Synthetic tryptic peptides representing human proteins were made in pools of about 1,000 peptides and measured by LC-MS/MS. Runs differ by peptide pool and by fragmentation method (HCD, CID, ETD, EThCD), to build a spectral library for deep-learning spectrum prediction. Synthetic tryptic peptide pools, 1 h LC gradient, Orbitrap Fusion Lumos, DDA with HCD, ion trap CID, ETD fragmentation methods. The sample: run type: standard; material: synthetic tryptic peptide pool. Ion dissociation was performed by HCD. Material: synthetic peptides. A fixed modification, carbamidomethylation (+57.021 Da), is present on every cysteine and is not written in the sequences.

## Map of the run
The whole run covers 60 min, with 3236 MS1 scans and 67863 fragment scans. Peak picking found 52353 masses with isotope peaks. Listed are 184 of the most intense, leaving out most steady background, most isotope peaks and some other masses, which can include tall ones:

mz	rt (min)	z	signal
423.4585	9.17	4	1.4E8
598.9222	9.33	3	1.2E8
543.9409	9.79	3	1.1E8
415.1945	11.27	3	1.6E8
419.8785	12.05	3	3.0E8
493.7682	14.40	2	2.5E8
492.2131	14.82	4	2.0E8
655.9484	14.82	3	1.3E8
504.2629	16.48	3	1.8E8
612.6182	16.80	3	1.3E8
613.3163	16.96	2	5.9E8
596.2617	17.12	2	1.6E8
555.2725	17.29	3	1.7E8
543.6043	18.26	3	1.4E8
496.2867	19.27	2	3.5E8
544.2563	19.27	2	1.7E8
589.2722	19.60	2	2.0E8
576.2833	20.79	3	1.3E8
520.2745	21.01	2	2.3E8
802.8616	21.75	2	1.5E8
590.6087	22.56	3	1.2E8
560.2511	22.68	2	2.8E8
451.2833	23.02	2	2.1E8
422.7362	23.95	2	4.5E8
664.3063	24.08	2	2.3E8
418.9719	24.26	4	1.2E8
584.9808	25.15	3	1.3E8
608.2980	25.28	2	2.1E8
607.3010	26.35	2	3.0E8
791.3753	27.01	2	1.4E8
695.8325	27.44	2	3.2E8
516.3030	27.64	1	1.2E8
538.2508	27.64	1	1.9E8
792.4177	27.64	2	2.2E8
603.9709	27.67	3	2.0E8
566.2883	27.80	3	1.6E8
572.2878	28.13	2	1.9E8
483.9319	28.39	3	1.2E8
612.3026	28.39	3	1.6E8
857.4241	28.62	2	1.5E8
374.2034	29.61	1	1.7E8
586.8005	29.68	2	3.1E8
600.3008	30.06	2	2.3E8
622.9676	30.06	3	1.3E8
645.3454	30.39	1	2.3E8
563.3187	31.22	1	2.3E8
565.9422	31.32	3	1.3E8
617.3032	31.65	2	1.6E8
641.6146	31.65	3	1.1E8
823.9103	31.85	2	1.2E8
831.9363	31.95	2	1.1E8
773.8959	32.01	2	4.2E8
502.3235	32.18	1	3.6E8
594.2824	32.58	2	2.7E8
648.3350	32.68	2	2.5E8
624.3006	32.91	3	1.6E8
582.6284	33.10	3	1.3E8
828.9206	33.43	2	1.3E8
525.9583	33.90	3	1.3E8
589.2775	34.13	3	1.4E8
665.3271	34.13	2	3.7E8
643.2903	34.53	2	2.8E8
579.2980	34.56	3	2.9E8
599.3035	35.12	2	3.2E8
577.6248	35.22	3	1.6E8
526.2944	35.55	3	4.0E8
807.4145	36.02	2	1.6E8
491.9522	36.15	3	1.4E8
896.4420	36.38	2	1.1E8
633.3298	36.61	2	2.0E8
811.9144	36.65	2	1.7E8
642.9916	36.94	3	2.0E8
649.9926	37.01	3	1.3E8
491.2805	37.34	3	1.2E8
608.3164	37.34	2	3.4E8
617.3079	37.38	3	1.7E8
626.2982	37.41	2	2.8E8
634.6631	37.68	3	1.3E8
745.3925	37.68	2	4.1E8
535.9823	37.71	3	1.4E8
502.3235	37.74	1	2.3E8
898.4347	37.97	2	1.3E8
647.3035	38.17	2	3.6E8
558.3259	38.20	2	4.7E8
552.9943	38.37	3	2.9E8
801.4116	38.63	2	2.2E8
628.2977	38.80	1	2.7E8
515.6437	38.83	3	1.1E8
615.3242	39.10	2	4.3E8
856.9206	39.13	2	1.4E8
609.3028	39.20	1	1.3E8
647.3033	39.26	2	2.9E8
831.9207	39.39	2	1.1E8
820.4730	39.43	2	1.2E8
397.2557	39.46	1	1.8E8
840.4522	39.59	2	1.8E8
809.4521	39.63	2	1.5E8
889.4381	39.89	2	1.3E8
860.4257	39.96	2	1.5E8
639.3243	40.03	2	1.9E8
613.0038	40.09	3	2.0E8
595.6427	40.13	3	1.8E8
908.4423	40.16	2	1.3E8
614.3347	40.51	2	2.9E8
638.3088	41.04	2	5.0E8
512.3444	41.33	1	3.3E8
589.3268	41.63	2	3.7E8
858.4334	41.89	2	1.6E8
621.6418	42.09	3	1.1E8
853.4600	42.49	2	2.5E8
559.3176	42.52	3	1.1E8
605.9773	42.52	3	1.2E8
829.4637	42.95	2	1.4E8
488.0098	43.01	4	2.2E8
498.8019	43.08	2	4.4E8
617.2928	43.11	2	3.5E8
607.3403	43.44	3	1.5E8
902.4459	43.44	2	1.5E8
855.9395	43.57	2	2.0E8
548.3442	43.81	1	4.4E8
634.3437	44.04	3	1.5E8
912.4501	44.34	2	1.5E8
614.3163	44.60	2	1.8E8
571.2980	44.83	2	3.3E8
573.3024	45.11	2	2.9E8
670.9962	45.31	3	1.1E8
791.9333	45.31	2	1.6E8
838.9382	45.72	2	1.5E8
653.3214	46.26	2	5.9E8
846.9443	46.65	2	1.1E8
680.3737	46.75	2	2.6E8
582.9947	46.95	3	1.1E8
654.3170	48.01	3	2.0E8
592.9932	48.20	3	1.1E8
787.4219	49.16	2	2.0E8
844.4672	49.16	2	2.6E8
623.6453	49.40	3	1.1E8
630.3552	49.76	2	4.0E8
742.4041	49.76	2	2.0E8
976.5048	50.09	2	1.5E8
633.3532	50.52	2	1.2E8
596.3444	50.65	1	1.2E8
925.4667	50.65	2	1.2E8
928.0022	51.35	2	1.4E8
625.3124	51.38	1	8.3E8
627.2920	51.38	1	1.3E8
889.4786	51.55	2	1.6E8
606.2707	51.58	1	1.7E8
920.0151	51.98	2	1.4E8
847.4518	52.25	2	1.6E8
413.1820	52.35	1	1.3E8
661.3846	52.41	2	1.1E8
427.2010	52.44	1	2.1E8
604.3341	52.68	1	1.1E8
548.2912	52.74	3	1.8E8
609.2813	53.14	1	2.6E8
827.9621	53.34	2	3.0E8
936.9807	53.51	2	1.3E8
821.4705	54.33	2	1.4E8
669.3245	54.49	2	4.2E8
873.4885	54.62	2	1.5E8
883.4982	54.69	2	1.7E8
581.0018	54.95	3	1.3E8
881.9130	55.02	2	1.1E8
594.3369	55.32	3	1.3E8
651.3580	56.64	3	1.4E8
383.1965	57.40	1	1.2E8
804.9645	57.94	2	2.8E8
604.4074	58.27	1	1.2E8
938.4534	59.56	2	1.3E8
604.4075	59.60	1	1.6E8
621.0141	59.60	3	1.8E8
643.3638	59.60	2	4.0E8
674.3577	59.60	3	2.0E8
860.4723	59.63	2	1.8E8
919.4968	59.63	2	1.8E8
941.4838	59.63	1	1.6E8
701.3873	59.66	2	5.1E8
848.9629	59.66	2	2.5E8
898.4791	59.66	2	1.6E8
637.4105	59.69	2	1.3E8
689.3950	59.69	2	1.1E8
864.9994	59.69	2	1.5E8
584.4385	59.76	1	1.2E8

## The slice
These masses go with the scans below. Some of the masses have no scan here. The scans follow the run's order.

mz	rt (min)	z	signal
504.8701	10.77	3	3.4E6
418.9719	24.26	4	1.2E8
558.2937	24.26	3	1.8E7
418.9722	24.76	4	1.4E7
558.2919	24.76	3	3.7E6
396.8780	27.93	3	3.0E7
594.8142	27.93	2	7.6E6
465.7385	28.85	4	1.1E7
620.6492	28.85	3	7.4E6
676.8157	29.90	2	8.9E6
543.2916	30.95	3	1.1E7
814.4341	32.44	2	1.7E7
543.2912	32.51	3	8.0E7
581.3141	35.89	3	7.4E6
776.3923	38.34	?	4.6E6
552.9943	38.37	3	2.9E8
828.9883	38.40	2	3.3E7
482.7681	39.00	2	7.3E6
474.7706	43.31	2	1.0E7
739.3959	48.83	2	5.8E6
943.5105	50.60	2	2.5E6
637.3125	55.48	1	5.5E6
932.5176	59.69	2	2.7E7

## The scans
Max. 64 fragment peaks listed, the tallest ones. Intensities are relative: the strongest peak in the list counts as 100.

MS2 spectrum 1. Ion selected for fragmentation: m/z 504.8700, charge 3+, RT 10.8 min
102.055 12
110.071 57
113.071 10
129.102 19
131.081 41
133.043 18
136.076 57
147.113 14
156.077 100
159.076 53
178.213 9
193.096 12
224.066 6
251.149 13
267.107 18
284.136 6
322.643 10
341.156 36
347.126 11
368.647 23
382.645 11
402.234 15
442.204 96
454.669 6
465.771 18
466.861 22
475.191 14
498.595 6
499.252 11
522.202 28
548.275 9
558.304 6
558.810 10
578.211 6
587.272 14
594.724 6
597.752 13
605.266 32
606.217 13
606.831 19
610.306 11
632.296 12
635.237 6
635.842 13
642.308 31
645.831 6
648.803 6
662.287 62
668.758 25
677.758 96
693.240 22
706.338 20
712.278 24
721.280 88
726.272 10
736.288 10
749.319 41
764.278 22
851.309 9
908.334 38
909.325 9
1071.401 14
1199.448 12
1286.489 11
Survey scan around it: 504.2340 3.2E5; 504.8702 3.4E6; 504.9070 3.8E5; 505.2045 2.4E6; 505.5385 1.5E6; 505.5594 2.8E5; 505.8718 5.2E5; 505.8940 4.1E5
Fragment annotation:
m/z 156.077: y1
m/z 284.136: y2
m/z 341.156: y3
m/z 442.204: y4
m/z 605.266: y5
m/z 662.287: y6
m/z 749.319: y7
m/z 597.752: y10 2+
m/z 677.758: y11 2+
m/z 721.280: y12 2+
m/z 159.076: b2
m/z 635.237: b5
m/z 764.278: b6
m/z 382.645: b6 2+
m/z 851.309: b7
m/z 908.334: b8
m/z 454.669: b8 2+
m/z 1071.401: b9
m/z 267.107: y2-NH3
m/z 322.643: y6-H2O 2+
m/z 668.758: y11-H2O 2+
m/z 712.278: y12-H2O 2+
m/z 578.211: b10-NH3 2+
m/z 131.081: a2
m/z 736.288: a6
m/z 606.217: internal-CRCE
m/z 102.055: imm(E)
m/z 110.071: imm(H)
m/z 133.043: imm(C(cam))
m/z 136.076: imm(Y)
m/z 909.325: b8 13C
Peptide matches:
1. ASCRCESGYTGQH [near certain]

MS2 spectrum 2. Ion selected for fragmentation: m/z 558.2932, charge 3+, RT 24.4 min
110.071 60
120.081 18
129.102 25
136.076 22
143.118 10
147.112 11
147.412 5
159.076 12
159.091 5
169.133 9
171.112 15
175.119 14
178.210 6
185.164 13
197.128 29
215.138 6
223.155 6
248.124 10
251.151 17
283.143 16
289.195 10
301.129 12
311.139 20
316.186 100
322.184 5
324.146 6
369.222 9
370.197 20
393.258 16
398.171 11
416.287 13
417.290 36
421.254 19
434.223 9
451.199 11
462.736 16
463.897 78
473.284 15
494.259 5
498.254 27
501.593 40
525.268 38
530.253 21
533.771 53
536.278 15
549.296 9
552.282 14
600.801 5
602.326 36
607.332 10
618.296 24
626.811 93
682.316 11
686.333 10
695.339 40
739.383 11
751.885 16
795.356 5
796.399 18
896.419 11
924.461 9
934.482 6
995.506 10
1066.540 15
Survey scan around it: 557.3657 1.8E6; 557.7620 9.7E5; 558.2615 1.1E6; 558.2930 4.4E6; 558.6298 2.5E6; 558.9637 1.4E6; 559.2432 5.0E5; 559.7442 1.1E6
Fragment annotation:
m/z 175.119: y1
m/z 473.284: y4
m/z 602.326: y5
m/z 739.383: y6
m/z 370.197: y6 2+
m/z 796.399: y7
m/z 434.223: y8 2+
m/z 924.461: y9
m/z 462.736: y9 2+
m/z 995.506: y10
m/z 498.254: y10 2+
m/z 1066.540: y11
m/z 533.771: y11 2+
m/z 626.811: y12 2+
m/z 695.339: y13 2+
m/z 463.897: y13 3+
m/z 751.885: y14 2+
m/z 501.593: y14 3+
m/z 171.112: b2
m/z 421.254: b4
m/z 607.332: b5
m/z 934.482: b10
m/z 536.278: b11 2+
m/z 600.801: b12 2+
m/z 525.268: y11-NH3 2+
m/z 618.296: y12-NH3 2+
m/z 686.333: y13-H2O 2+
m/z 143.118: a2
m/z 393.258: a4
m/z 552.282: precursor-H2O 3+
m/z 223.155: internal-LH-CO
m/z 251.151: internal-LH
m/z 322.184: internal-ALH
m/z 324.146: internal-HW
m/z 110.071: imm(H)
m/z 159.091: imm(W)
Peptide matches:
1. VALHWAAGAGHEQAVR [near certain]

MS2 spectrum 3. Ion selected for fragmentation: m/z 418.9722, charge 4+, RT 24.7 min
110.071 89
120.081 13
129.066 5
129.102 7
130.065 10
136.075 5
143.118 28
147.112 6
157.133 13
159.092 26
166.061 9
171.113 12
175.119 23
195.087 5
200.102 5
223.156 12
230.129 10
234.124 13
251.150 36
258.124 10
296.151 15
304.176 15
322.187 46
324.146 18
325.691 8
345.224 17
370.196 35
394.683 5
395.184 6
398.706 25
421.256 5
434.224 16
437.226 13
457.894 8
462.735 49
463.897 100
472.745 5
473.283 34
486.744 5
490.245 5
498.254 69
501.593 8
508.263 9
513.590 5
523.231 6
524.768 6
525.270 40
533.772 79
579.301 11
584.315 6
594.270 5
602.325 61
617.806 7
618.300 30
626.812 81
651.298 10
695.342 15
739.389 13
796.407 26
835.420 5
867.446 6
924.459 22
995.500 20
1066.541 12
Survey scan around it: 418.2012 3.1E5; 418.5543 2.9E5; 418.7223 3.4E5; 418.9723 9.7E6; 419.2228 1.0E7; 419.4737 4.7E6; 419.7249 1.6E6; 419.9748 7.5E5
The same neutral mass as scan 2, in a different charge state and at about the same time. Shared peaks include scan 2's y10, y10 2+, y11, y11 2+, y12 2+, y13 2+, y13 3+ and y14 3+.
Fragment annotation:
m/z 175.119: y1
m/z 345.224: y3
m/z 473.283: y4
m/z 602.325: y5
m/z 739.389: y6
m/z 370.196: y6 2+
m/z 796.407: y7
m/z 398.706: y7 2+
m/z 867.446: y8
m/z 434.224: y8 2+
m/z 924.459: y9
m/z 462.735: y9 2+
m/z 995.500: y10
m/z 498.254: y10 2+
m/z 1066.541: y11
m/z 533.772: y11 2+
m/z 626.812: y12 2+
m/z 695.342: y13 2+
m/z 463.897: y13 3+
m/z 501.593: y14 3+
m/z 525.270: y15 3+
m/z 171.113: b2
m/z 421.256: b4
m/z 584.315: y5-H2O
m/z 524.768: y11-H2O 2+
m/z 617.806: y12-H2O 2+
m/z 618.300: y12-NH3 2+
m/z 143.118: a2
m/z 129.066: internal-AG
m/z 195.087: internal-GH
m/z 200.102: internal-QA
m/z 223.156: internal-LH-CO
m/z 230.129: internal-WA-CO
m/z 251.150: internal-LH
m/z 258.124: internal-WA
m/z 296.151: internal-HW-CO
m/z 322.187: internal-ALH
m/z 324.146: internal-HW
m/z 395.184: internal-HWA
m/z 437.226: internal-LHW
m/z 508.263: internal-ALHW
m/z 110.071: imm(H)
m/z 159.092: imm(W)
Peptide matches:
1. VALHWAAGAGHEQAVR [near certain]

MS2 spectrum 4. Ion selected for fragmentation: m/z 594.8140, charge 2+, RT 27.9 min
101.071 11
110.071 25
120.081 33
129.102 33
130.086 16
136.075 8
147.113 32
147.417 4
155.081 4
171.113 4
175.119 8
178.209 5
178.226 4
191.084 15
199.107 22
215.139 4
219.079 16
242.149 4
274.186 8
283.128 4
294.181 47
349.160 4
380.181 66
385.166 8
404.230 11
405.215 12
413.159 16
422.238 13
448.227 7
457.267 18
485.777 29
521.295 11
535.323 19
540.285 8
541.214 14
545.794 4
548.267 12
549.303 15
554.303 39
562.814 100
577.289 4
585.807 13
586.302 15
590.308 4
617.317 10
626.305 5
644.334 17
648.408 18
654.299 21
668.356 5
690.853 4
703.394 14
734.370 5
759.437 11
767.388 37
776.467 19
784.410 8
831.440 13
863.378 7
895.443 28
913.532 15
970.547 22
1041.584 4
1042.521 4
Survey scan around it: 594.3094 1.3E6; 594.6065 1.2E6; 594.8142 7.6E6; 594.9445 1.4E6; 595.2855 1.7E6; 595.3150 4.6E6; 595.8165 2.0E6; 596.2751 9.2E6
Fragment annotation:
m/z 147.113: y1
m/z 294.181: y2
m/z 422.238: y3
m/z 535.323: y4
m/z 648.408: y5
m/z 776.467: y6
m/z 913.532: y7
m/z 457.267: y7 2+
m/z 970.547: y8
m/z 485.777: y8 2+
m/z 1041.584: y9
m/z 521.295: y9 2+
m/z 219.079: b2
m/z 413.159: b4
m/z 541.214: b5
m/z 654.299: b6
m/z 767.388: b7
m/z 895.443: b8
m/z 448.227: b8 2+
m/z 1042.521: b9
m/z 129.102: y1-H2O
m/z 130.086: y1-NH3
m/z 404.230: y3-H2O
m/z 405.215: y3-NH3
m/z 759.437: y6-NH3
m/z 155.081: b2-CH4SO
m/z 349.160: b4-CH4SO
m/z 590.308: b6-CH4SO
m/z 703.394: b7-CH4SO
m/z 831.440: b8-CH4SO
m/z 191.084: a2
m/z 385.166: a4
m/z 626.305: a6
m/z 562.814: precursor-CH4SO 2+
m/z 585.807: precursor-H2O 2+
m/z 586.302: precursor-NH3 2+
m/z 242.149: internal-QL
m/z 101.071: imm(Q)
m/z 110.071: imm(H)
m/z 120.081: imm(F)
Peptide matches:
1. M[+15.9949]AGHQLLQFK [near certain]

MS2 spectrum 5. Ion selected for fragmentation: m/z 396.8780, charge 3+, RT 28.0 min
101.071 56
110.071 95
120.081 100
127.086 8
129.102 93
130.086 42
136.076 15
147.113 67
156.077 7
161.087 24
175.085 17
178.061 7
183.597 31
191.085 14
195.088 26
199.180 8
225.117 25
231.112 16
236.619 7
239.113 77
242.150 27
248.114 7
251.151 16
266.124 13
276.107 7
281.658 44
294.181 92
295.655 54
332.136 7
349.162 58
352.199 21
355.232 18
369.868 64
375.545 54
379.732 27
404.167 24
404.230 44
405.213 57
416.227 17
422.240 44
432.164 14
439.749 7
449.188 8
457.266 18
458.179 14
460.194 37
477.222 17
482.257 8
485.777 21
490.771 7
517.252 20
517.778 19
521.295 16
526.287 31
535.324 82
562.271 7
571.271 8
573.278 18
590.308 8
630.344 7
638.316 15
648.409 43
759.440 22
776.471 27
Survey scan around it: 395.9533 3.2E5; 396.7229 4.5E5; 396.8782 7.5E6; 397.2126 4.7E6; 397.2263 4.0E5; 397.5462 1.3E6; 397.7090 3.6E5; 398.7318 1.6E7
Same neutral mass as scan 4, in a different charge state and at about the same time. Shared peaks include scan 4's y2, y3, y4, y5, y6, y7 2+, y8 2+ and y9 2+.
Fragment annotation:
m/z 147.113: y1
m/z 294.181: y2
m/z 422.240: y3
m/z 535.324: y4
m/z 648.409: y5
m/z 776.471: y6
m/z 457.266: y7 2+
m/z 485.777: y8 2+
m/z 521.295: y9 2+
m/z 129.102: y1-H2O
m/z 130.086: y1-NH3
m/z 404.230: y3-H2O
m/z 405.213: y3-NH3
m/z 759.440: y6-NH3
m/z 349.162: b4-CH4SO
m/z 477.222: b5-CH4SO
m/z 590.308: b6-CH4SO
m/z 191.085: a2
m/z 375.545: precursor-CH4SO 3+
m/z 266.124: internal-AGH
m/z 355.232: internal-QLL
m/z 101.071: imm(Q)
m/z 110.071: imm(H)
m/z 120.081: imm(F)
Peptide matches:
1. M[+15.9949]AGHQLLQFK [near certain]

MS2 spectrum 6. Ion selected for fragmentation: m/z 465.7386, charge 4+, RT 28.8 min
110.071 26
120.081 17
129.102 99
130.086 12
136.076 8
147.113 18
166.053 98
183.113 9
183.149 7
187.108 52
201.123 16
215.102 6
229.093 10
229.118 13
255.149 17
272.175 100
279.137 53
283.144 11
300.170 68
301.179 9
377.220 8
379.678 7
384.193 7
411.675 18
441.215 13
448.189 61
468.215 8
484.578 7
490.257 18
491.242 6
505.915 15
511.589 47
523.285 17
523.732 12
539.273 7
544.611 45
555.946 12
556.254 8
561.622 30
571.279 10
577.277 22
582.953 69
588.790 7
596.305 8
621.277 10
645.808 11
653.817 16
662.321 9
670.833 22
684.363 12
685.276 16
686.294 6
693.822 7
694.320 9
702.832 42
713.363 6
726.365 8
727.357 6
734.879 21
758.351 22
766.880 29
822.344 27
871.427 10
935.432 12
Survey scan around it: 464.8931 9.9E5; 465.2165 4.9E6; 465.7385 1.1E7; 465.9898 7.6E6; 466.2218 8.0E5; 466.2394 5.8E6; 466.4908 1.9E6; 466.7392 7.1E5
Fragment annotation:
m/z 147.113: y1
m/z 441.215: y3
m/z 685.276: y5
m/z 822.344: y6
m/z 411.675: y6 2+
m/z 935.432: y7
m/z 468.215: y7 2+
m/z 588.790: y9 2+
m/z 645.808: y10 2+
m/z 702.832: y11 2+
m/z 766.880: y12 2+
m/z 511.589: y12 3+
m/z 544.611: y13 3+
m/z 582.953: y14 3+
m/z 229.118: b2
m/z 684.363: b6
m/z 129.102: y1-H2O
m/z 130.086: y1-NH3
m/z 377.220: y3-CH4SO
m/z 758.351: y6-CH4SO
m/z 379.678: y6-CH4SO 2+
m/z 871.427: y7-CH4SO
m/z 523.732: y8-NH3 2+
m/z 670.833: y11-CH4SO 2+
m/z 693.822: y11-H2O 2+
m/z 694.320: y11-NH3 2+
m/z 734.879: y12-CH4SO 2+
m/z 201.123: a2
m/z 110.071: imm(H)
m/z 120.081: imm(F)
Peptide matches:
1. IDVKNNLQIHEDFM[+15.9949]K [near certain]

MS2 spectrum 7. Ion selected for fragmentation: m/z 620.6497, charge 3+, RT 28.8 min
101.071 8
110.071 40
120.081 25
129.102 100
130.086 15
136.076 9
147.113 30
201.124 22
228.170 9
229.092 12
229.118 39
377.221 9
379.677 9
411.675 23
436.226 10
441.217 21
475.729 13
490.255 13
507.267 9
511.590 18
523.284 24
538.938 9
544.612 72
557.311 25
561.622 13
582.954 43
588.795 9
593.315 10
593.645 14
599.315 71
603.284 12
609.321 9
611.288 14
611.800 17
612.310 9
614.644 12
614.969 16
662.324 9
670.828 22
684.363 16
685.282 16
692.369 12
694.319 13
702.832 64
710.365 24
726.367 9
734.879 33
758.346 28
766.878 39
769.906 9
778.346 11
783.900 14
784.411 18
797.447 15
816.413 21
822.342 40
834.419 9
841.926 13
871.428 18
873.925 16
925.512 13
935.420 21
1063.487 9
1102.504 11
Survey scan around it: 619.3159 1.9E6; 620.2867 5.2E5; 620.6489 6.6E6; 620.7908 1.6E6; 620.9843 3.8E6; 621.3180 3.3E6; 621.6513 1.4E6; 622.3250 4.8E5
The same neutral mass as scan 6, at another charge and at about the same time. Recurring here: scan 6's y6 2+, y7, y9 2+, y11 2+, y12 2+, y12 3+, y13 3+ and y14 3+.
Fragment annotation:
m/z 147.113: y1
m/z 441.217: y3
m/z 685.282: y5
m/z 822.342: y6
m/z 411.675: y6 2+
m/z 935.420: y7
m/z 1063.487: y8
m/z 588.795: y9 2+
m/z 702.832: y11 2+
m/z 766.878: y12 2+
m/z 511.590: y12 3+
m/z 816.413: y13 2+
m/z 544.612: y13 3+
m/z 873.925: y14 2+
m/z 582.954: y14 3+
m/z 229.118: b2
m/z 684.363: b6
m/z 797.447: b7
m/z 925.512: b8
m/z 710.365: b12 2+
m/z 783.900: b13 2+
m/z 129.102: y1-H2O
m/z 130.086: y1-NH3
m/z 377.221: y3-CH4SO
m/z 758.346: y6-CH4SO
m/z 379.677: y6-CH4SO 2+
m/z 871.428: y7-CH4SO
m/z 670.828: y11-CH4SO 2+
m/z 694.319: y11-NH3 2+
m/z 734.879: y12-CH4SO 2+
m/z 784.411: y13-CH4SO 2+
m/z 841.926: y14-CH4SO 2+
m/z 201.124: a2
m/z 599.315: precursor-CH4SO 3+
m/z 614.644: precursor-H2O 3+
m/z 614.969: precursor-NH3 3+
m/z 228.170: internal-VK
m/z 229.092: internal-NN
m/z 101.071: imm(Q)
m/z 110.071: imm(H)
m/z 120.081: imm(F)
Peptide matches:
1. IDVKNNLQIHEDFM[+15.9949]K [near certain]

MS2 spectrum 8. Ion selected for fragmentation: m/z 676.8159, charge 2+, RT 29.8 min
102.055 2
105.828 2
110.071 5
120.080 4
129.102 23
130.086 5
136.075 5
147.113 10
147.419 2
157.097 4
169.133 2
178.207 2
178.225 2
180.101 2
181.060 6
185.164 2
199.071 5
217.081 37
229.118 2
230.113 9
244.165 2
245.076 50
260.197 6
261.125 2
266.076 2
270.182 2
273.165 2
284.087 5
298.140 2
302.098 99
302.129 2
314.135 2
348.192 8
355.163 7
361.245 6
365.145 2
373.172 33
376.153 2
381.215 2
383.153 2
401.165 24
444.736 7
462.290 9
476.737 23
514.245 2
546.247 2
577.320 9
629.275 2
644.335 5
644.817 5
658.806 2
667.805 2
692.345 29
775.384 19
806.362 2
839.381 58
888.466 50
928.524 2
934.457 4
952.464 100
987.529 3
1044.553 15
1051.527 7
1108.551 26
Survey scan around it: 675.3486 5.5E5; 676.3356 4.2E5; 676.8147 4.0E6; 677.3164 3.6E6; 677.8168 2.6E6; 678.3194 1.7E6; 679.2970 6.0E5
Fragment annotation:
m/z 147.113: y1
m/z 260.197: y2
m/z 361.245: y3
m/z 462.290: y4
m/z 577.320: y5
m/z 692.345: y6
m/z 839.381: y7
m/z 952.464: y8
m/z 476.737: y8 2+
m/z 1051.527: y9
m/z 1108.551: y10
m/z 245.076: b2
m/z 302.098: b3
m/z 401.165: b4
m/z 514.245: b5
m/z 129.102: y1-H2O
m/z 130.086: y1-NH3
m/z 775.384: y7-CH4SO
m/z 888.466: y8-CH4SO
m/z 934.457: y8-H2O
m/z 444.736: y8-CH4SO 2+
m/z 987.529: y9-CH4SO
m/z 1044.553: y10-CH4SO
m/z 284.087: b3-H2O
m/z 383.153: b4-H2O
m/z 217.081: a2
m/z 373.172: a4
m/z 644.817: precursor-CH4SO 2+
m/z 667.805: precursor-H2O 2+
m/z 157.097: internal-GV
m/z 261.125: internal-LM[+15.9949]
m/z 270.182: internal-GVL
m/z 376.153: internal-LM[+15.9949]D
m/z 102.055: imm(E)
Peptide matches:
1. DEGVLM[+15.9949]DDTTLK [near certain]

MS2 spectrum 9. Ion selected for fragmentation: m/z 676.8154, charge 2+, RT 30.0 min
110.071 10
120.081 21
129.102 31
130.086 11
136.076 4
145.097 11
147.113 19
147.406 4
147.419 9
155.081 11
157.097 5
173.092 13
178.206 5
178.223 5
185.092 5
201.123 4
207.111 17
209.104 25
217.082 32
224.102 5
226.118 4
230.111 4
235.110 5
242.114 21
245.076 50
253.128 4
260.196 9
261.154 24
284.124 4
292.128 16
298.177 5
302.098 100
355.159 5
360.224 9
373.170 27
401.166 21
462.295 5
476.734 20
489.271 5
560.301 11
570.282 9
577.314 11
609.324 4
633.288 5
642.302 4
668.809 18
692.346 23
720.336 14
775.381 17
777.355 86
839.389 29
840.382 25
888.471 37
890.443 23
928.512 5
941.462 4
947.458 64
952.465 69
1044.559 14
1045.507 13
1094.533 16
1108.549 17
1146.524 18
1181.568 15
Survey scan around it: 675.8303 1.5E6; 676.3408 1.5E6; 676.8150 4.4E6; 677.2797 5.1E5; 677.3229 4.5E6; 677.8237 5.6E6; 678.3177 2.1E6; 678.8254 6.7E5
The same precursor as scan 8 and at about the same time. Shared peaks include that scan's y2, y4, y5, y6, y7, y8, y8 2+ and y10.
Fragment annotation:
m/z 147.113: y1
m/z 260.196: y2
m/z 462.295: y4
m/z 577.314: y5
m/z 692.346: y6
m/z 839.389: y7
m/z 952.465: y8
m/z 476.734: y8 2+
m/z 1108.549: y10
m/z 245.076: b2
m/z 302.098: b3
m/z 401.166: b4
m/z 129.102: y1-H2O
m/z 130.086: y1-NH3
m/z 560.301: y5-NH3
m/z 775.381: y7-CH4SO
m/z 888.471: y8-CH4SO
m/z 1044.559: y10-CH4SO
m/z 217.082: a2
m/z 373.170: a4
m/z 840.382: y7 13C
Peptide matches:
1. DEGVLM[+15.9949]DDTTLK [near certain]

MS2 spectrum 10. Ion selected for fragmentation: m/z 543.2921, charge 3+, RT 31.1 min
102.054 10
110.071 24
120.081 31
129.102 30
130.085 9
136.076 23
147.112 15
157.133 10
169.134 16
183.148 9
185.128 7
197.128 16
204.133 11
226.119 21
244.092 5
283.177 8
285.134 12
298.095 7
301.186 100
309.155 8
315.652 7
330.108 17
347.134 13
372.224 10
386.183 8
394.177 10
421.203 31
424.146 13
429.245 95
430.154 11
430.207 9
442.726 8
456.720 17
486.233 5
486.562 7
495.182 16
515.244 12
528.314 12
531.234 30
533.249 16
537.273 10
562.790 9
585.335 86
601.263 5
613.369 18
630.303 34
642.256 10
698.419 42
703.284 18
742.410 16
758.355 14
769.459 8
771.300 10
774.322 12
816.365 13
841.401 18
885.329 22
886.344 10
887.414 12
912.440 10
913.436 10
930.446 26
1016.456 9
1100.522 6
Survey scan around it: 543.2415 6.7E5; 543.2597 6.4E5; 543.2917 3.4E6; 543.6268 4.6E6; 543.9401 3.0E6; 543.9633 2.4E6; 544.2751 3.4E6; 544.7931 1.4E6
Fragment annotation:
m/z 147.112: y1
m/z 204.133: y2
m/z 301.186: y3
m/z 372.224: y4
m/z 429.245: y5
m/z 528.314: y6
m/z 585.335: y7
m/z 698.419: y8
m/z 769.459: y9
m/z 285.134: b2
m/z 386.183: b3
m/z 533.249: b4
m/z 630.303: b5
m/z 315.652: b5 2+
m/z 758.355: b6
m/z 430.207: b7 2+
m/z 930.446: b8
m/z 129.102: y1-H2O
m/z 130.085: y1-NH3
m/z 283.177: y3-H2O
m/z 515.244: b4-H2O
m/z 841.401: b7-H2O
m/z 421.203: b7-H2O 2+
m/z 912.440: b8-H2O
m/z 456.720: b8-H2O 2+
m/z 157.133: internal-AI-CO
m/z 185.128: internal-AI
m/z 226.119: internal-PQ
m/z 110.071: imm(H)
m/z 120.081: imm(F)
m/z 913.436: b8-H2O 13C
Peptide matches:
1. FHTFPQTAIGVGAPGK [near certain]

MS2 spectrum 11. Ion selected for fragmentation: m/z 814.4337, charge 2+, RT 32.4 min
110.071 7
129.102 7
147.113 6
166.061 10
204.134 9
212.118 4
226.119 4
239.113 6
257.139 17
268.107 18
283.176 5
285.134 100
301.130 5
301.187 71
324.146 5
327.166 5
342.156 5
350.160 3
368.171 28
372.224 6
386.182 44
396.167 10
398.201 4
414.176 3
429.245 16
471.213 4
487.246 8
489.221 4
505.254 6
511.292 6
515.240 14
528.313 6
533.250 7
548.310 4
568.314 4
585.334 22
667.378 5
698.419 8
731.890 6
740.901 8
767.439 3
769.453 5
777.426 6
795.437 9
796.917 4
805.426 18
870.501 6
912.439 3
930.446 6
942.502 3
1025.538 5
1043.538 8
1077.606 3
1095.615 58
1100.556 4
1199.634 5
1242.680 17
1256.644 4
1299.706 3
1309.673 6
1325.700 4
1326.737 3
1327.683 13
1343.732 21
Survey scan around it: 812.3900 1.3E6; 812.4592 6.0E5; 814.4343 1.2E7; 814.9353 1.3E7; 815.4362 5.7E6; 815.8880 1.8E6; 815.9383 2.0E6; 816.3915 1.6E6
Same neutral mass as scan 10, at another charge. The peaks in common include that scan's y2, y3, y4, y5, y6, y7, y8 and y9.
Fragment annotation:
m/z 147.113: y1
m/z 204.134: y2
m/z 301.187: y3
m/z 372.224: y4
m/z 429.245: y5
m/z 528.313: y6
m/z 585.334: y7
m/z 698.419: y8
m/z 769.453: y9
m/z 870.501: y10
m/z 1095.615: y12
m/z 548.310: y12 2+
m/z 1242.680: y13
m/z 1343.732: y14
m/z 740.901: y15 2+
m/z 285.134: b2
m/z 386.182: b3
m/z 533.250: b4
m/z 930.446: b8
m/z 1043.538: b9
m/z 1100.556: b10
m/z 1256.644: b12
m/z 1327.683: b13
m/z 129.102: y1-H2O
m/z 283.176: y3-H2O
m/z 511.292: y6-NH3
m/z 568.314: y7-NH3
m/z 1077.606: y12-H2O
m/z 731.890: y15-H2O 2+
m/z 368.171: b3-H2O
m/z 515.240: b4-H2O
m/z 912.439: b8-H2O
m/z 1309.673: b13-H2O
m/z 257.139: a2
m/z 505.254: a4
m/z 805.426: precursor-H2O 2+
m/z 226.119: internal-PQ
m/z 239.113: internal-HT
m/z 327.166: internal-PQT
m/z 398.201: internal-PQTA
m/z 110.071: imm(H)
Peptide matches:
1. FHTFPQTAIGVGAPGK [near certain]

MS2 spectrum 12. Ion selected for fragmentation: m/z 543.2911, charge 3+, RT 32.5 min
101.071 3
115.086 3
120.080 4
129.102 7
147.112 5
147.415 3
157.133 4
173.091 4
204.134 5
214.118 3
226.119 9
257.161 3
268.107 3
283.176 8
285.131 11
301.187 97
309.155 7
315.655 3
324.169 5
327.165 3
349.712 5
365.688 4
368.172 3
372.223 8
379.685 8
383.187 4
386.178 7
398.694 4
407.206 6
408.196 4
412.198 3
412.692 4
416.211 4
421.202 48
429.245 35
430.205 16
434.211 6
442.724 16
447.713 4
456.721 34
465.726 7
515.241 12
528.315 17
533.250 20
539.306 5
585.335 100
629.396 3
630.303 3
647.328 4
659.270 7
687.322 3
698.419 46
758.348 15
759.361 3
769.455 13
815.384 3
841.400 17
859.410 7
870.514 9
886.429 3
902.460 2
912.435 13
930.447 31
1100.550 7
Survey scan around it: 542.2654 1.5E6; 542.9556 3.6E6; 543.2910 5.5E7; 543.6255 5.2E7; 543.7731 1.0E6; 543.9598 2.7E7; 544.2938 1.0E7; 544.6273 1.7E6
Same neutral mass as scan 11, in a different charge state and at about the same time. The peaks in common include that scan's y2, y3, y4, y5, y6, y7, y8 and y9.
Fragment annotation:
m/z 147.112: y1
m/z 204.134: y2
m/z 301.187: y3
m/z 372.223: y4
m/z 429.245: y5
m/z 528.315: y6
m/z 585.335: y7
m/z 698.419: y8
m/z 349.712: y8 2+
m/z 769.455: y9
m/z 285.131: b2
m/z 386.178: b3
m/z 533.250: b4
m/z 630.303: b5
m/z 315.655: b5 2+
m/z 379.685: b6 2+
m/z 859.410: b7
m/z 430.205: b7 2+
m/z 930.447: b8
m/z 465.726: b8 2+
m/z 1100.550: b10
m/z 129.102: y1-H2O
m/z 283.176: y3-H2O
m/z 539.306: y12-H2O 2+
m/z 368.172: b3-H2O
m/z 515.241: b4-H2O
m/z 841.400: b7-H2O
m/z 421.202: b7-H2O 2+
m/z 912.435: b8-H2O
m/z 456.721: b8-H2O 2+
m/z 902.460: a8
m/z 173.091: internal-TA
m/z 214.118: internal-GVG
m/z 226.119: internal-PQ
m/z 309.155: internal-PQT-H2O
m/z 327.165: internal-PQT
m/z 101.071: imm(Q)
m/z 120.080: imm(F)
Peptide matches:
1. FHTFPQTAIGVGAPGK [near certain]

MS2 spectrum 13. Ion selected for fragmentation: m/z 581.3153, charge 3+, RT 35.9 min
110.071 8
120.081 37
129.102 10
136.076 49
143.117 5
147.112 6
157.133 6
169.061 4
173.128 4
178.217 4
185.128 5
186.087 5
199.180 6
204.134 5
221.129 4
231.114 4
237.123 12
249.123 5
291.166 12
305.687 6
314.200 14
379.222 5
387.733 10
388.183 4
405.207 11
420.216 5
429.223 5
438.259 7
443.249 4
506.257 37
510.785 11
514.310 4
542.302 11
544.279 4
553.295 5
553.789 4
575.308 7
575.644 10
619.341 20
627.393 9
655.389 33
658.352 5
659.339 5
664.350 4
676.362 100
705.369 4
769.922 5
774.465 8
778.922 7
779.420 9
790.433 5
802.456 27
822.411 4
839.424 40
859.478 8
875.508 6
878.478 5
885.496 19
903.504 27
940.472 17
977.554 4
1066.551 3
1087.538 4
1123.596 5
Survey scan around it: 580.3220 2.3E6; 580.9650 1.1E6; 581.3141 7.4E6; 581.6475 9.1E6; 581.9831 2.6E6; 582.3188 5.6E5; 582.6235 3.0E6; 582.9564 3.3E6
Fragment annotation:
m/z 147.112: y1
m/z 204.134: y2
m/z 291.166: y3
m/z 405.207: y4
m/z 506.257: y5
m/z 619.341: y6
m/z 676.362: y7
m/z 839.424: y8
m/z 420.216: y8 2+
m/z 940.472: y9
m/z 1087.538: y10
m/z 544.279: y10 2+
m/z 778.922: y14 2+
m/z 186.087: b2
m/z 429.223: b4
m/z 542.302: b5
m/z 655.389: b6
m/z 802.456: b7
m/z 903.504: b8
m/z 1123.596: b10
m/z 129.102: y1-H2O
m/z 388.183: y4-NH3
m/z 658.352: y7-H2O
m/z 659.339: y7-NH3
m/z 169.061: b2-NH3
m/z 885.496: b8-H2O
m/z 443.249: b8-H2O 2+
m/z 553.295: b10-H2O 2+
m/z 553.789: b10-NH3 2+
m/z 514.310: a5
m/z 627.393: a6
m/z 774.465: a7
m/z 875.508: a8
m/z 575.308: precursor-H2O 3+
m/z 575.644: precursor-NH3 3+
m/z 221.129: internal-FT-CO
m/z 231.114: internal-FT-H2O
m/z 249.123: internal-FT
m/z 120.081: imm(F)
m/z 136.076: imm(Y)
m/z 779.420: y14 2+ 13C
Peptide matches:
1. GQSRLIFTYGLTNSGK [near certain]

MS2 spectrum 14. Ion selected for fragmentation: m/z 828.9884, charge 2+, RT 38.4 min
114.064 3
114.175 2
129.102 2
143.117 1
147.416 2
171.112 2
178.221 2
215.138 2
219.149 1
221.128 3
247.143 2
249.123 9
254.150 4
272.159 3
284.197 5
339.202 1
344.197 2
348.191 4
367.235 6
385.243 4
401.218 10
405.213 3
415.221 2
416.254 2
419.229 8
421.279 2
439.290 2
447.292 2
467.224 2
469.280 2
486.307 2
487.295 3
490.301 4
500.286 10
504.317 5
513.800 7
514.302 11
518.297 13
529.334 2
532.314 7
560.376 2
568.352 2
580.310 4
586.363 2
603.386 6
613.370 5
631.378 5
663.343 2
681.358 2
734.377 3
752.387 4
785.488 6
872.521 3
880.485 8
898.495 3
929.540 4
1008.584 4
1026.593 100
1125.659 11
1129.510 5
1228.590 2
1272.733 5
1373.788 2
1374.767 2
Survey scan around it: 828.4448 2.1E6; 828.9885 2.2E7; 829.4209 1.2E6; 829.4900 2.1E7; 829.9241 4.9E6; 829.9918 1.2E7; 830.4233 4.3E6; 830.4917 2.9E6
Fragment annotation:
m/z 447.292: y4
m/z 560.376: y5
m/z 785.488: y7
m/z 929.540: y9
m/z 1026.593: y10
m/z 513.800: y10 2+
m/z 1125.659: y11
m/z 1272.733: y12
m/z 1373.788: y13
m/z 171.112: b2
m/z 284.197: b3
m/z 385.243: b4
m/z 532.314: b5
m/z 631.378: b6
m/z 129.102: y1-H2O
m/z 1008.584: y10-H2O
m/z 367.235: b4-H2O
m/z 514.302: b5-H2O
m/z 613.370: b6-H2O
m/z 143.117: a2
m/z 504.317: a5
m/z 603.386: a6
m/z 215.138: internal-IT
m/z 219.149: internal-FV-CO
m/z 221.128: internal-TF-CO
m/z 247.143: internal-FV
m/z 249.123: internal-TF
m/z 254.150: internal-VPG
m/z 272.159: internal-GIT
m/z 339.202: internal-PQL
m/z 344.197: internal-FVP
m/z 348.191: internal-TFV
m/z 401.218: internal-FVPG
m/z 419.229: internal-GITF
m/z 467.224: internal-PGSPQ
m/z 580.310: internal-PGSPQL
Peptide matches:
1. LGITFVPGSPQLTAKK [near certain]

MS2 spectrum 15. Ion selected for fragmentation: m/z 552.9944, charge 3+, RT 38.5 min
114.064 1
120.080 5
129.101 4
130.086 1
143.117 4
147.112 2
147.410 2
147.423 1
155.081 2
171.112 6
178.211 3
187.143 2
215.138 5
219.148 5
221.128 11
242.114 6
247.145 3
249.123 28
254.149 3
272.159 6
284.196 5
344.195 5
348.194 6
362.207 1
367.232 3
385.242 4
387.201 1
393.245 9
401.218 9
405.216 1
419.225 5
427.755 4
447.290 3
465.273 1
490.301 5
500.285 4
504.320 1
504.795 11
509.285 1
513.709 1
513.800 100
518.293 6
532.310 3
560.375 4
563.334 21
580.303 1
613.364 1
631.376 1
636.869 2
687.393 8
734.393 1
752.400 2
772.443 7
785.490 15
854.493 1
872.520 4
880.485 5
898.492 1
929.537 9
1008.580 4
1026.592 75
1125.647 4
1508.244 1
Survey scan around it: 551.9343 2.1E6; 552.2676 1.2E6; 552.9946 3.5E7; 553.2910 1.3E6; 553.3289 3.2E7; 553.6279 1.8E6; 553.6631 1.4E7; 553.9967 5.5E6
The same neutral mass as scan 14, in a different charge state and at about the same time. The peaks in common include scan 14's b6, y4, y5, y7, y9, y10, y10 2+ and y11.
Fragment annotation:
m/z 147.112: y1
m/z 447.290: y4
m/z 560.375: y5
m/z 785.490: y7
m/z 393.245: y7 2+
m/z 929.537: y9
m/z 465.273: y9 2+
m/z 1026.592: y10
m/z 513.800: y10 2+
m/z 1125.647: y11
m/z 563.334: y11 2+
m/z 636.869: y12 2+
m/z 687.393: y13 2+
m/z 772.443: y15 2+
m/z 171.112: b2
m/z 284.196: b3
m/z 385.242: b4
m/z 532.310: b5
m/z 631.376: b6
m/z 129.101: y1-H2O
m/z 130.086: y1-NH3
m/z 427.755: y8-H2O 2+
m/z 1008.580: y10-H2O
m/z 504.795: y10-H2O 2+
m/z 367.232: b4-H2O
m/z 613.364: b6-H2O
m/z 143.117: a2
m/z 504.320: a5
m/z 155.081: internal-PG
m/z 187.143: internal-IT-CO
m/z 215.138: internal-IT
m/z 219.148: internal-FV-CO
m/z 221.128: internal-TF-CO
m/z 242.114: internal-PGS
m/z 247.145: internal-FV
m/z 249.123: internal-TF
m/z 254.149: internal-VPG
m/z 272.159: internal-GIT
m/z 344.195: internal-FVP
m/z 348.194: internal-TFV
m/z 362.207: internal-ITF
m/z 401.218: internal-FVPG
m/z 419.225: internal-GITF
m/z 580.303: internal-PGSPQL
m/z 120.080: imm(F)
Peptide matches:
1. LGITFVPGSPQLTAKK [near certain]

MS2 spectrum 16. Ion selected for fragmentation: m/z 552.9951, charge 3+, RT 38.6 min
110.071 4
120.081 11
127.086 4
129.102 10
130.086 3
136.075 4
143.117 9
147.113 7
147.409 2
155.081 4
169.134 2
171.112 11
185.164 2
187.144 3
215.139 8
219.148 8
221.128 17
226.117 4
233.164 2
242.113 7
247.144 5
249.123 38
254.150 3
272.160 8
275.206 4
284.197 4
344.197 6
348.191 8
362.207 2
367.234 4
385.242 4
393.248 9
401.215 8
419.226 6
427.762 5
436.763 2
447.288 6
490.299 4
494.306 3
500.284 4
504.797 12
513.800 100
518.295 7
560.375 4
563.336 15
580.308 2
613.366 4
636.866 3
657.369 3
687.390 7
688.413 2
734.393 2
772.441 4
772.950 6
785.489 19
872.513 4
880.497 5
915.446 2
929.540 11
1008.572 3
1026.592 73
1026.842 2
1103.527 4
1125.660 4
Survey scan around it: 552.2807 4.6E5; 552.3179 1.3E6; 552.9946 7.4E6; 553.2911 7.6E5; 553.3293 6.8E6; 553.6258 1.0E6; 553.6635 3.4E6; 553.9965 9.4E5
The same neutral mass as scan 14, in a different charge state and at about the same time. Shared peaks include that scan's b4, y4, y5, y7, y9, y10, y10 2+ and y11.
Fragment annotation:
m/z 147.113: y1
m/z 275.206: y2
m/z 447.288: y4
m/z 560.375: y5
m/z 785.489: y7
m/z 393.248: y7 2+
m/z 436.763: y8 2+
m/z 929.540: y9
m/z 1026.592: y10
m/z 513.800: y10 2+
m/z 1125.660: y11
m/z 563.336: y11 2+
m/z 636.866: y12 2+
m/z 687.390: y13 2+
m/z 772.441: y15 2+
m/z 171.112: b2
m/z 284.197: b3
m/z 385.242: b4
m/z 129.102: y1-H2O
m/z 130.086: y1-NH3
m/z 427.762: y8-H2O 2+
m/z 1008.572: y10-H2O
m/z 504.797: y10-H2O 2+
m/z 367.234: b4-H2O
m/z 613.366: b6-H2O
m/z 143.117: a2
m/z 127.086: internal-PG-CO
m/z 155.081: internal-PG
m/z 187.144: internal-IT-CO
m/z 215.139: internal-IT
m/z 219.148: internal-FV-CO
m/z 221.128: internal-TF-CO
m/z 226.117: internal-PQ
m/z 242.113: internal-PGS
m/z 247.144: internal-FV
m/z 249.123: internal-TF
m/z 254.150: internal-VPG
m/z 272.160: internal-GIT
m/z 344.197: internal-FVP
m/z 348.191: internal-TFV
m/z 362.207: internal-ITF
m/z 401.215: internal-FVPG
m/z 419.226: internal-GITF
m/z 580.308: internal-PGSPQL
m/z 120.081: imm(F)
m/z 772.950: y15 2+ 13C
Peptide matches:
1. LGITFVPGSPQLTAKK [near certain]

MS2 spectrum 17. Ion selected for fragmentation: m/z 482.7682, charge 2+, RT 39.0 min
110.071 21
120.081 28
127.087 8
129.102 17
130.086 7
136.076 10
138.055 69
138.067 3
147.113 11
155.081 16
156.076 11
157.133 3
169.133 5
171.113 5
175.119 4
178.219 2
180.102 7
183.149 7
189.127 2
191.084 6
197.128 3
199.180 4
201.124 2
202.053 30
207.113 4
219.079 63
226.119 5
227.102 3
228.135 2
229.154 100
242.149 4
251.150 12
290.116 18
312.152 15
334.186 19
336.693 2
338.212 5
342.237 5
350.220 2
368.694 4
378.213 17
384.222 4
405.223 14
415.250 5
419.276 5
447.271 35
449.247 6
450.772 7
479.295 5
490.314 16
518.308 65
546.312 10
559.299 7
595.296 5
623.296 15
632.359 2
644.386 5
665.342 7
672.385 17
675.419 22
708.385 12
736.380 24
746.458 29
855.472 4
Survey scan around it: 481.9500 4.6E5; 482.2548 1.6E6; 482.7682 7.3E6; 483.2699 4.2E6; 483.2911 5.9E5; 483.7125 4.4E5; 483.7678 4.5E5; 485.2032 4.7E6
Fragment annotation:
m/z 229.154: y2
m/z 342.237: y3
m/z 479.295: y4
m/z 675.419: y6
m/z 338.212: y6 2+
m/z 746.458: y7
m/z 219.079: b2
m/z 290.116: b3
m/z 623.296: b6
m/z 312.152: b6 2+
m/z 736.380: b7
m/z 368.694: b7 2+
m/z 155.081: b2-CH4SO
m/z 226.119: b3-CH4SO
m/z 559.299: b6-CH4SO
m/z 672.385: b7-CH4SO
m/z 191.084: a2
m/z 595.296: a6
m/z 708.385: a7
m/z 450.772: precursor-CH4SO 2+
m/z 334.186: internal-PVH
m/z 350.220: internal-VHL
m/z 405.223: internal-APVH
m/z 447.271: internal-PVHL
m/z 110.071: imm(H)
Peptide matches:
1. AM[+15.9949]APVHLPL [near certain]

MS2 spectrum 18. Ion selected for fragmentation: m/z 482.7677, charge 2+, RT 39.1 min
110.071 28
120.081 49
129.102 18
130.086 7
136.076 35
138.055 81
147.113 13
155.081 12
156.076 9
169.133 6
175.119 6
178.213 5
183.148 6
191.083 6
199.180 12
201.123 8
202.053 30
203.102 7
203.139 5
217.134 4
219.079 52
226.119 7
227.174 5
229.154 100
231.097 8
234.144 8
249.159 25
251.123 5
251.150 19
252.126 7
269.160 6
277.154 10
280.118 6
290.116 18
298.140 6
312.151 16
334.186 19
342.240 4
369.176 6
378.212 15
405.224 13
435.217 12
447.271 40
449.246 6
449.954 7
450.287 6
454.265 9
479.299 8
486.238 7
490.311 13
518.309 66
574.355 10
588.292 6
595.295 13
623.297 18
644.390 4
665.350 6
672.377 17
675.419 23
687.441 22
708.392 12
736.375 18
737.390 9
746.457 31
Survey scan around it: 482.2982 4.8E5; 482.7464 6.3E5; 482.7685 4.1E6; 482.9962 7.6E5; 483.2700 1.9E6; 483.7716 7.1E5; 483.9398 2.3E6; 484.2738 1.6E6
Same precursor as scan 17 and at about the same time. Recurring here: scan 17's b6, b6 2+, b7, y2, y3, y4, y6 and y7.
Fragment annotation:
m/z 229.154: y2
m/z 342.240: y3
m/z 479.299: y4
m/z 675.419: y6
m/z 746.457: y7
m/z 219.079: b2
m/z 290.116: b3
m/z 486.238: b5
m/z 623.297: b6
m/z 312.151: b6 2+
m/z 736.375: b7
m/z 155.081: b2-CH4SO
m/z 226.119: b3-CH4SO
m/z 672.377: b7-CH4SO
m/z 191.083: a2
m/z 595.295: a6
m/z 708.392: a7
m/z 334.186: internal-PVH
m/z 405.224: internal-APVH
m/z 447.271: internal-PVHL
m/z 110.071: imm(H)
m/z 737.390: b7 13C
Peptide matches:
1. AM[+15.9949]APVHLPL [near certain]

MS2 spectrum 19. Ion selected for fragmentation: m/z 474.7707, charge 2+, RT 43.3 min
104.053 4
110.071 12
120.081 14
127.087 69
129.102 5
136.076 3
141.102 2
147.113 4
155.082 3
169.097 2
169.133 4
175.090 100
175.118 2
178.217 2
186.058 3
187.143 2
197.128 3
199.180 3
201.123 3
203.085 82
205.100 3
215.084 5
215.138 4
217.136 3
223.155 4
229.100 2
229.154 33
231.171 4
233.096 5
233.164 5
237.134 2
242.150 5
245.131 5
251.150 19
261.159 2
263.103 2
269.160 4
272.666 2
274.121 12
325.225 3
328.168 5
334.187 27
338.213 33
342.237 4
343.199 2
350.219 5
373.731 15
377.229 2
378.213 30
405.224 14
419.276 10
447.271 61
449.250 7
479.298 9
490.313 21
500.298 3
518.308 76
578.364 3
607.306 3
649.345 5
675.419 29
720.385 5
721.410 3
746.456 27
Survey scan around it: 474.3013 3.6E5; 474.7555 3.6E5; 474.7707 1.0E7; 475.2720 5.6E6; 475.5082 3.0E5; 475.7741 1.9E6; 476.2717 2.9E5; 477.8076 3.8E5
Compared with scan 18, the neutral mass is about 15.99 Da lighter. Recurring here: that scan's y2, y3, y4, y6 and y7. Moved by the same mass: that scan's b2 to 203.085, b3 to 274.121, b6 to 607.306, b7 to 720.385.
Fragment annotation:
m/z 229.154: y2
m/z 342.237: y3
m/z 479.298: y4
m/z 578.364: y5
m/z 675.419: y6
m/z 338.213: y6 2+
m/z 746.456: y7
m/z 373.731: y7 2+
m/z 203.085: b2
m/z 274.121: b3
m/z 607.306: b6
m/z 720.385: b7
m/z 175.090: a2
m/z 141.102: internal-AP-CO
m/z 169.097: internal-AP
m/z 169.133: internal-PV-CO
m/z 197.128: internal-PV
m/z 223.155: internal-HL-CO
m/z 237.134: internal-VH
m/z 251.150: internal-HL
m/z 334.187: internal-PVH
m/z 350.219: internal-VHL
m/z 405.224: internal-APVH
m/z 447.271: internal-PVHL
m/z 104.053: imm(M)
m/z 110.071: imm(H)
Peptide matches:
1. AMAPVHLPL [near certain]

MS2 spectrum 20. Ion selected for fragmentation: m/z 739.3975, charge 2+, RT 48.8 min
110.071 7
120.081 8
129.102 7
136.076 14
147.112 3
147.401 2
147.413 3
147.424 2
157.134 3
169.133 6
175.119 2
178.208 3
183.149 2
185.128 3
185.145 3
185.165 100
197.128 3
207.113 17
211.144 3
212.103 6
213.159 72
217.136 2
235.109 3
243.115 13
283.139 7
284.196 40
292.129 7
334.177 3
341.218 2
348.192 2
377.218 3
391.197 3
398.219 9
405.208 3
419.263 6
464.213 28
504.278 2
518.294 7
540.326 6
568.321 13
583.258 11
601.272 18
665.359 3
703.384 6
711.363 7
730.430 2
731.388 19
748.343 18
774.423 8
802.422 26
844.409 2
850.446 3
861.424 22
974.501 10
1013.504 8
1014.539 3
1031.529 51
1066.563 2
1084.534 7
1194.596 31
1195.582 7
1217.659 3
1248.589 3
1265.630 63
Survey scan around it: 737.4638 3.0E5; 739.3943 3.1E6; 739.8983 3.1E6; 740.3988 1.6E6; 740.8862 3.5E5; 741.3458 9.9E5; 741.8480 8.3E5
Fragment annotation:
m/z 464.213: y4
m/z 601.272: y5
m/z 748.343: y6
m/z 861.424: y7
m/z 974.501: y8
m/z 1031.529: y9
m/z 1194.596: y10
m/z 1265.630: y11
m/z 213.159: b2
m/z 284.196: b3
m/z 504.278: b5
m/z 235.109: y2-H2O
m/z 185.165: a2
m/z 157.134: internal-IA-CO
m/z 185.128: internal-IA
m/z 212.103: internal-PN
m/z 283.139: internal-PNA
m/z 292.129: internal-AYG
m/z 334.177: internal-YGL
m/z 348.192: internal-IAY
m/z 398.219: internal-LFH
m/z 405.208: internal-IAYG
m/z 110.071: imm(H)
m/z 120.081: imm(F)
m/z 136.076: imm(Y)
m/z 1195.582: y10 13C
Peptide matches:
1. VIAYGLLFHPNAY [near certain]

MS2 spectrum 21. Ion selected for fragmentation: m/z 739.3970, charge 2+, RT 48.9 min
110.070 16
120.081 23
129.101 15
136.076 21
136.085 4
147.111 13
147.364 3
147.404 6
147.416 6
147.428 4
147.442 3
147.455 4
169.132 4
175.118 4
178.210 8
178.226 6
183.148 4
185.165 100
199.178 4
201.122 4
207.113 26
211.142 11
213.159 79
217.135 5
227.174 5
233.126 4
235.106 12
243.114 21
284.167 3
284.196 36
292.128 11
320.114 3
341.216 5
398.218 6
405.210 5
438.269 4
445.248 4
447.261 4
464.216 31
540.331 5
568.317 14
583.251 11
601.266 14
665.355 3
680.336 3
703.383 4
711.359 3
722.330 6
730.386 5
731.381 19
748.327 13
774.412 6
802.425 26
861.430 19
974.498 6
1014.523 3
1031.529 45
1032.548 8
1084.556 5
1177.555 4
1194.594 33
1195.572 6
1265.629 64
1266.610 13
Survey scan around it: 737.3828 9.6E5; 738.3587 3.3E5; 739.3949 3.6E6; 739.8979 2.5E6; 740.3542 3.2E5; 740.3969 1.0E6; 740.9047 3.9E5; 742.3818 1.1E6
The same precursor as scan 20 and at about the same time. The peaks in common include that scan's y4, y5, y6, y7, y8, y9, y10 and y11.
Fragment annotation:
m/z 464.216: y4
m/z 601.266: y5
m/z 748.327: y6
m/z 861.430: y7
m/z 974.498: y8
m/z 1031.529: y9
m/z 1194.594: y10
m/z 1265.629: y11
m/z 213.159: b2
m/z 284.196: b3
m/z 447.261: b4
m/z 235.106: y2-H2O
m/z 1177.555: y10-NH3
m/z 185.165: a2
m/z 730.386: precursor-H2O 2+
m/z 199.178: internal-LL-CO
m/z 227.174: internal-LL
m/z 292.128: internal-AYG
m/z 398.218: internal-LFH
m/z 405.210: internal-IAYG
m/z 110.070: imm(H)
m/z 120.081: imm(F)
m/z 136.076: imm(Y)
m/z 1032.548: y9 13C
Peptide matches:
1. VIAYGLLFHPNAY [near certain]

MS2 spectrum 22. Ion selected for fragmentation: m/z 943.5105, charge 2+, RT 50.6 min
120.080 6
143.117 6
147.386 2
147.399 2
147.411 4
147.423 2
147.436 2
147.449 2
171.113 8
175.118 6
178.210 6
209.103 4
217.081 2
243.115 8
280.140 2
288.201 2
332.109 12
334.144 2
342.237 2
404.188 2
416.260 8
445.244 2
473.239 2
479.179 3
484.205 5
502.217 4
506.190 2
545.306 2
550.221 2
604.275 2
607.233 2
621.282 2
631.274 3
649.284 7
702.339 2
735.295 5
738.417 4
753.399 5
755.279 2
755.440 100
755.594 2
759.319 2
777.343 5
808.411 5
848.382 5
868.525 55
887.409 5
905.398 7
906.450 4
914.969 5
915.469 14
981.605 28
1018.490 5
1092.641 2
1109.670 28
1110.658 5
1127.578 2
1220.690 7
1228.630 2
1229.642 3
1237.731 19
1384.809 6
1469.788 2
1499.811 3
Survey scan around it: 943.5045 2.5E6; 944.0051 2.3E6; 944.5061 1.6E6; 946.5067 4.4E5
Fragment annotation:
m/z 175.118: y1
m/z 288.201: y2
m/z 416.260: y3
m/z 545.306: y4
m/z 755.440: y6
m/z 868.525: y7
m/z 981.605: y8
m/z 1109.670: y9
m/z 1237.731: y10
m/z 1384.809: y11
m/z 1499.811: y12
m/z 171.113: b2
m/z 502.217: b5
m/z 649.284: b6
m/z 777.343: b7
m/z 905.398: b8
m/z 1018.490: b9
m/z 1228.630: b11
m/z 738.417: y6-NH3
m/z 1092.641: y9-NH3
m/z 1220.690: y10-NH3
m/z 484.205: b5-H2O
m/z 631.274: b6-H2O
m/z 759.319: b7-H2O
m/z 887.409: b8-H2O
m/z 143.117: a2
m/z 621.282: a6
m/z 217.081: internal-TD
m/z 332.109: internal-TDD
m/z 404.188: internal-FQQ
m/z 479.179: internal-TDDF
m/z 506.190: internal-DDFQ
m/z 120.080: imm(F)
m/z 1110.658: y9 13C
m/z 1229.642: b11 13C
Peptide matches:
1. AVTDDFQQILPIEQLR [very likely]

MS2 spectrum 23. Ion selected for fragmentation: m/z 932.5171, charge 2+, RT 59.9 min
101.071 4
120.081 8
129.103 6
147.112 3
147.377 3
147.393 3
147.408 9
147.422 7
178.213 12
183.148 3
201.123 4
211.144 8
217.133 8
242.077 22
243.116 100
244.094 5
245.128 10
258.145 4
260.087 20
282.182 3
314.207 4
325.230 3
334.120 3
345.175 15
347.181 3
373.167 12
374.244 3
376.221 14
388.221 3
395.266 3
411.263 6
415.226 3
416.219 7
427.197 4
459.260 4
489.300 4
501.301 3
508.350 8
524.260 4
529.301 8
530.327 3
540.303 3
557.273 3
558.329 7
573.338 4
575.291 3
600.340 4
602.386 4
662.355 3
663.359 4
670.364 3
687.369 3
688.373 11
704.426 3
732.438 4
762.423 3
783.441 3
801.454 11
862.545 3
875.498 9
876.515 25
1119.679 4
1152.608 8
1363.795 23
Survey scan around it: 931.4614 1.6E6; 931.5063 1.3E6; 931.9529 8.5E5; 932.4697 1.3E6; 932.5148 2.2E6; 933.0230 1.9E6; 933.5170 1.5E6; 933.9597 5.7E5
Fragment annotation:
m/z 147.112: y1
m/z 376.221: y3
m/z 489.300: y4
m/z 602.386: y5
m/z 862.545: y7
m/z 1119.679: y10
m/z 1363.795: y12
m/z 260.087: b3
m/z 373.167: b4
m/z 129.103: y1-H2O
m/z 258.145: y2-NH3
m/z 242.077: b3-H2O
m/z 345.175: a4
m/z 374.244: internal-LFL
m/z 101.071: imm(Q)
m/z 120.081: imm(F)
Peptide matches:
1. DSGLQPFGSLFLLITQK [near certain]

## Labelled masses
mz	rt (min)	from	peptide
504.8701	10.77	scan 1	ASCRCESGYTGQH
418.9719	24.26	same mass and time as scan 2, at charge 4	VALHWAAGAGHEQAVR
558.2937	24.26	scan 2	VALHWAAGAGHEQAVR
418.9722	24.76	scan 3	VALHWAAGAGHEQAVR
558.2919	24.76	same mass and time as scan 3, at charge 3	VALHWAAGAGHEQAVR
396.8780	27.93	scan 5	M[+15.9949]AGHQLLQFK
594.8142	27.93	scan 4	M[+15.9949]AGHQLLQFK
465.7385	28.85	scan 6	IDVKNNLQIHEDFM[+15.9949]K
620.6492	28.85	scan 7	IDVKNNLQIHEDFM[+15.9949]K
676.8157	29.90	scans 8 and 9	DEGVLM[+15.9949]DDTTLK
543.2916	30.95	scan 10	FHTFPQTAIGVGAPGK
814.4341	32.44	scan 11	FHTFPQTAIGVGAPGK
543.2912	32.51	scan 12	FHTFPQTAIGVGAPGK
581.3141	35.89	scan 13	GQSRLIFTYGLTNSGK
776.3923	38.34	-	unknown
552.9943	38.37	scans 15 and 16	LGITFVPGSPQLTAKK
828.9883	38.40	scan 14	LGITFVPGSPQLTAKK
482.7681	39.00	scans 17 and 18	AM[+15.9949]APVHLPL
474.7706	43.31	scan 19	AMAPVHLPL
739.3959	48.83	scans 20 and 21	VIAYGLLFHPNAY
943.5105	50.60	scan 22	AVTDDFQQILPIEQLR
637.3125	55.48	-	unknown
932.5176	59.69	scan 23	DSGLQPFGSLFLLITQK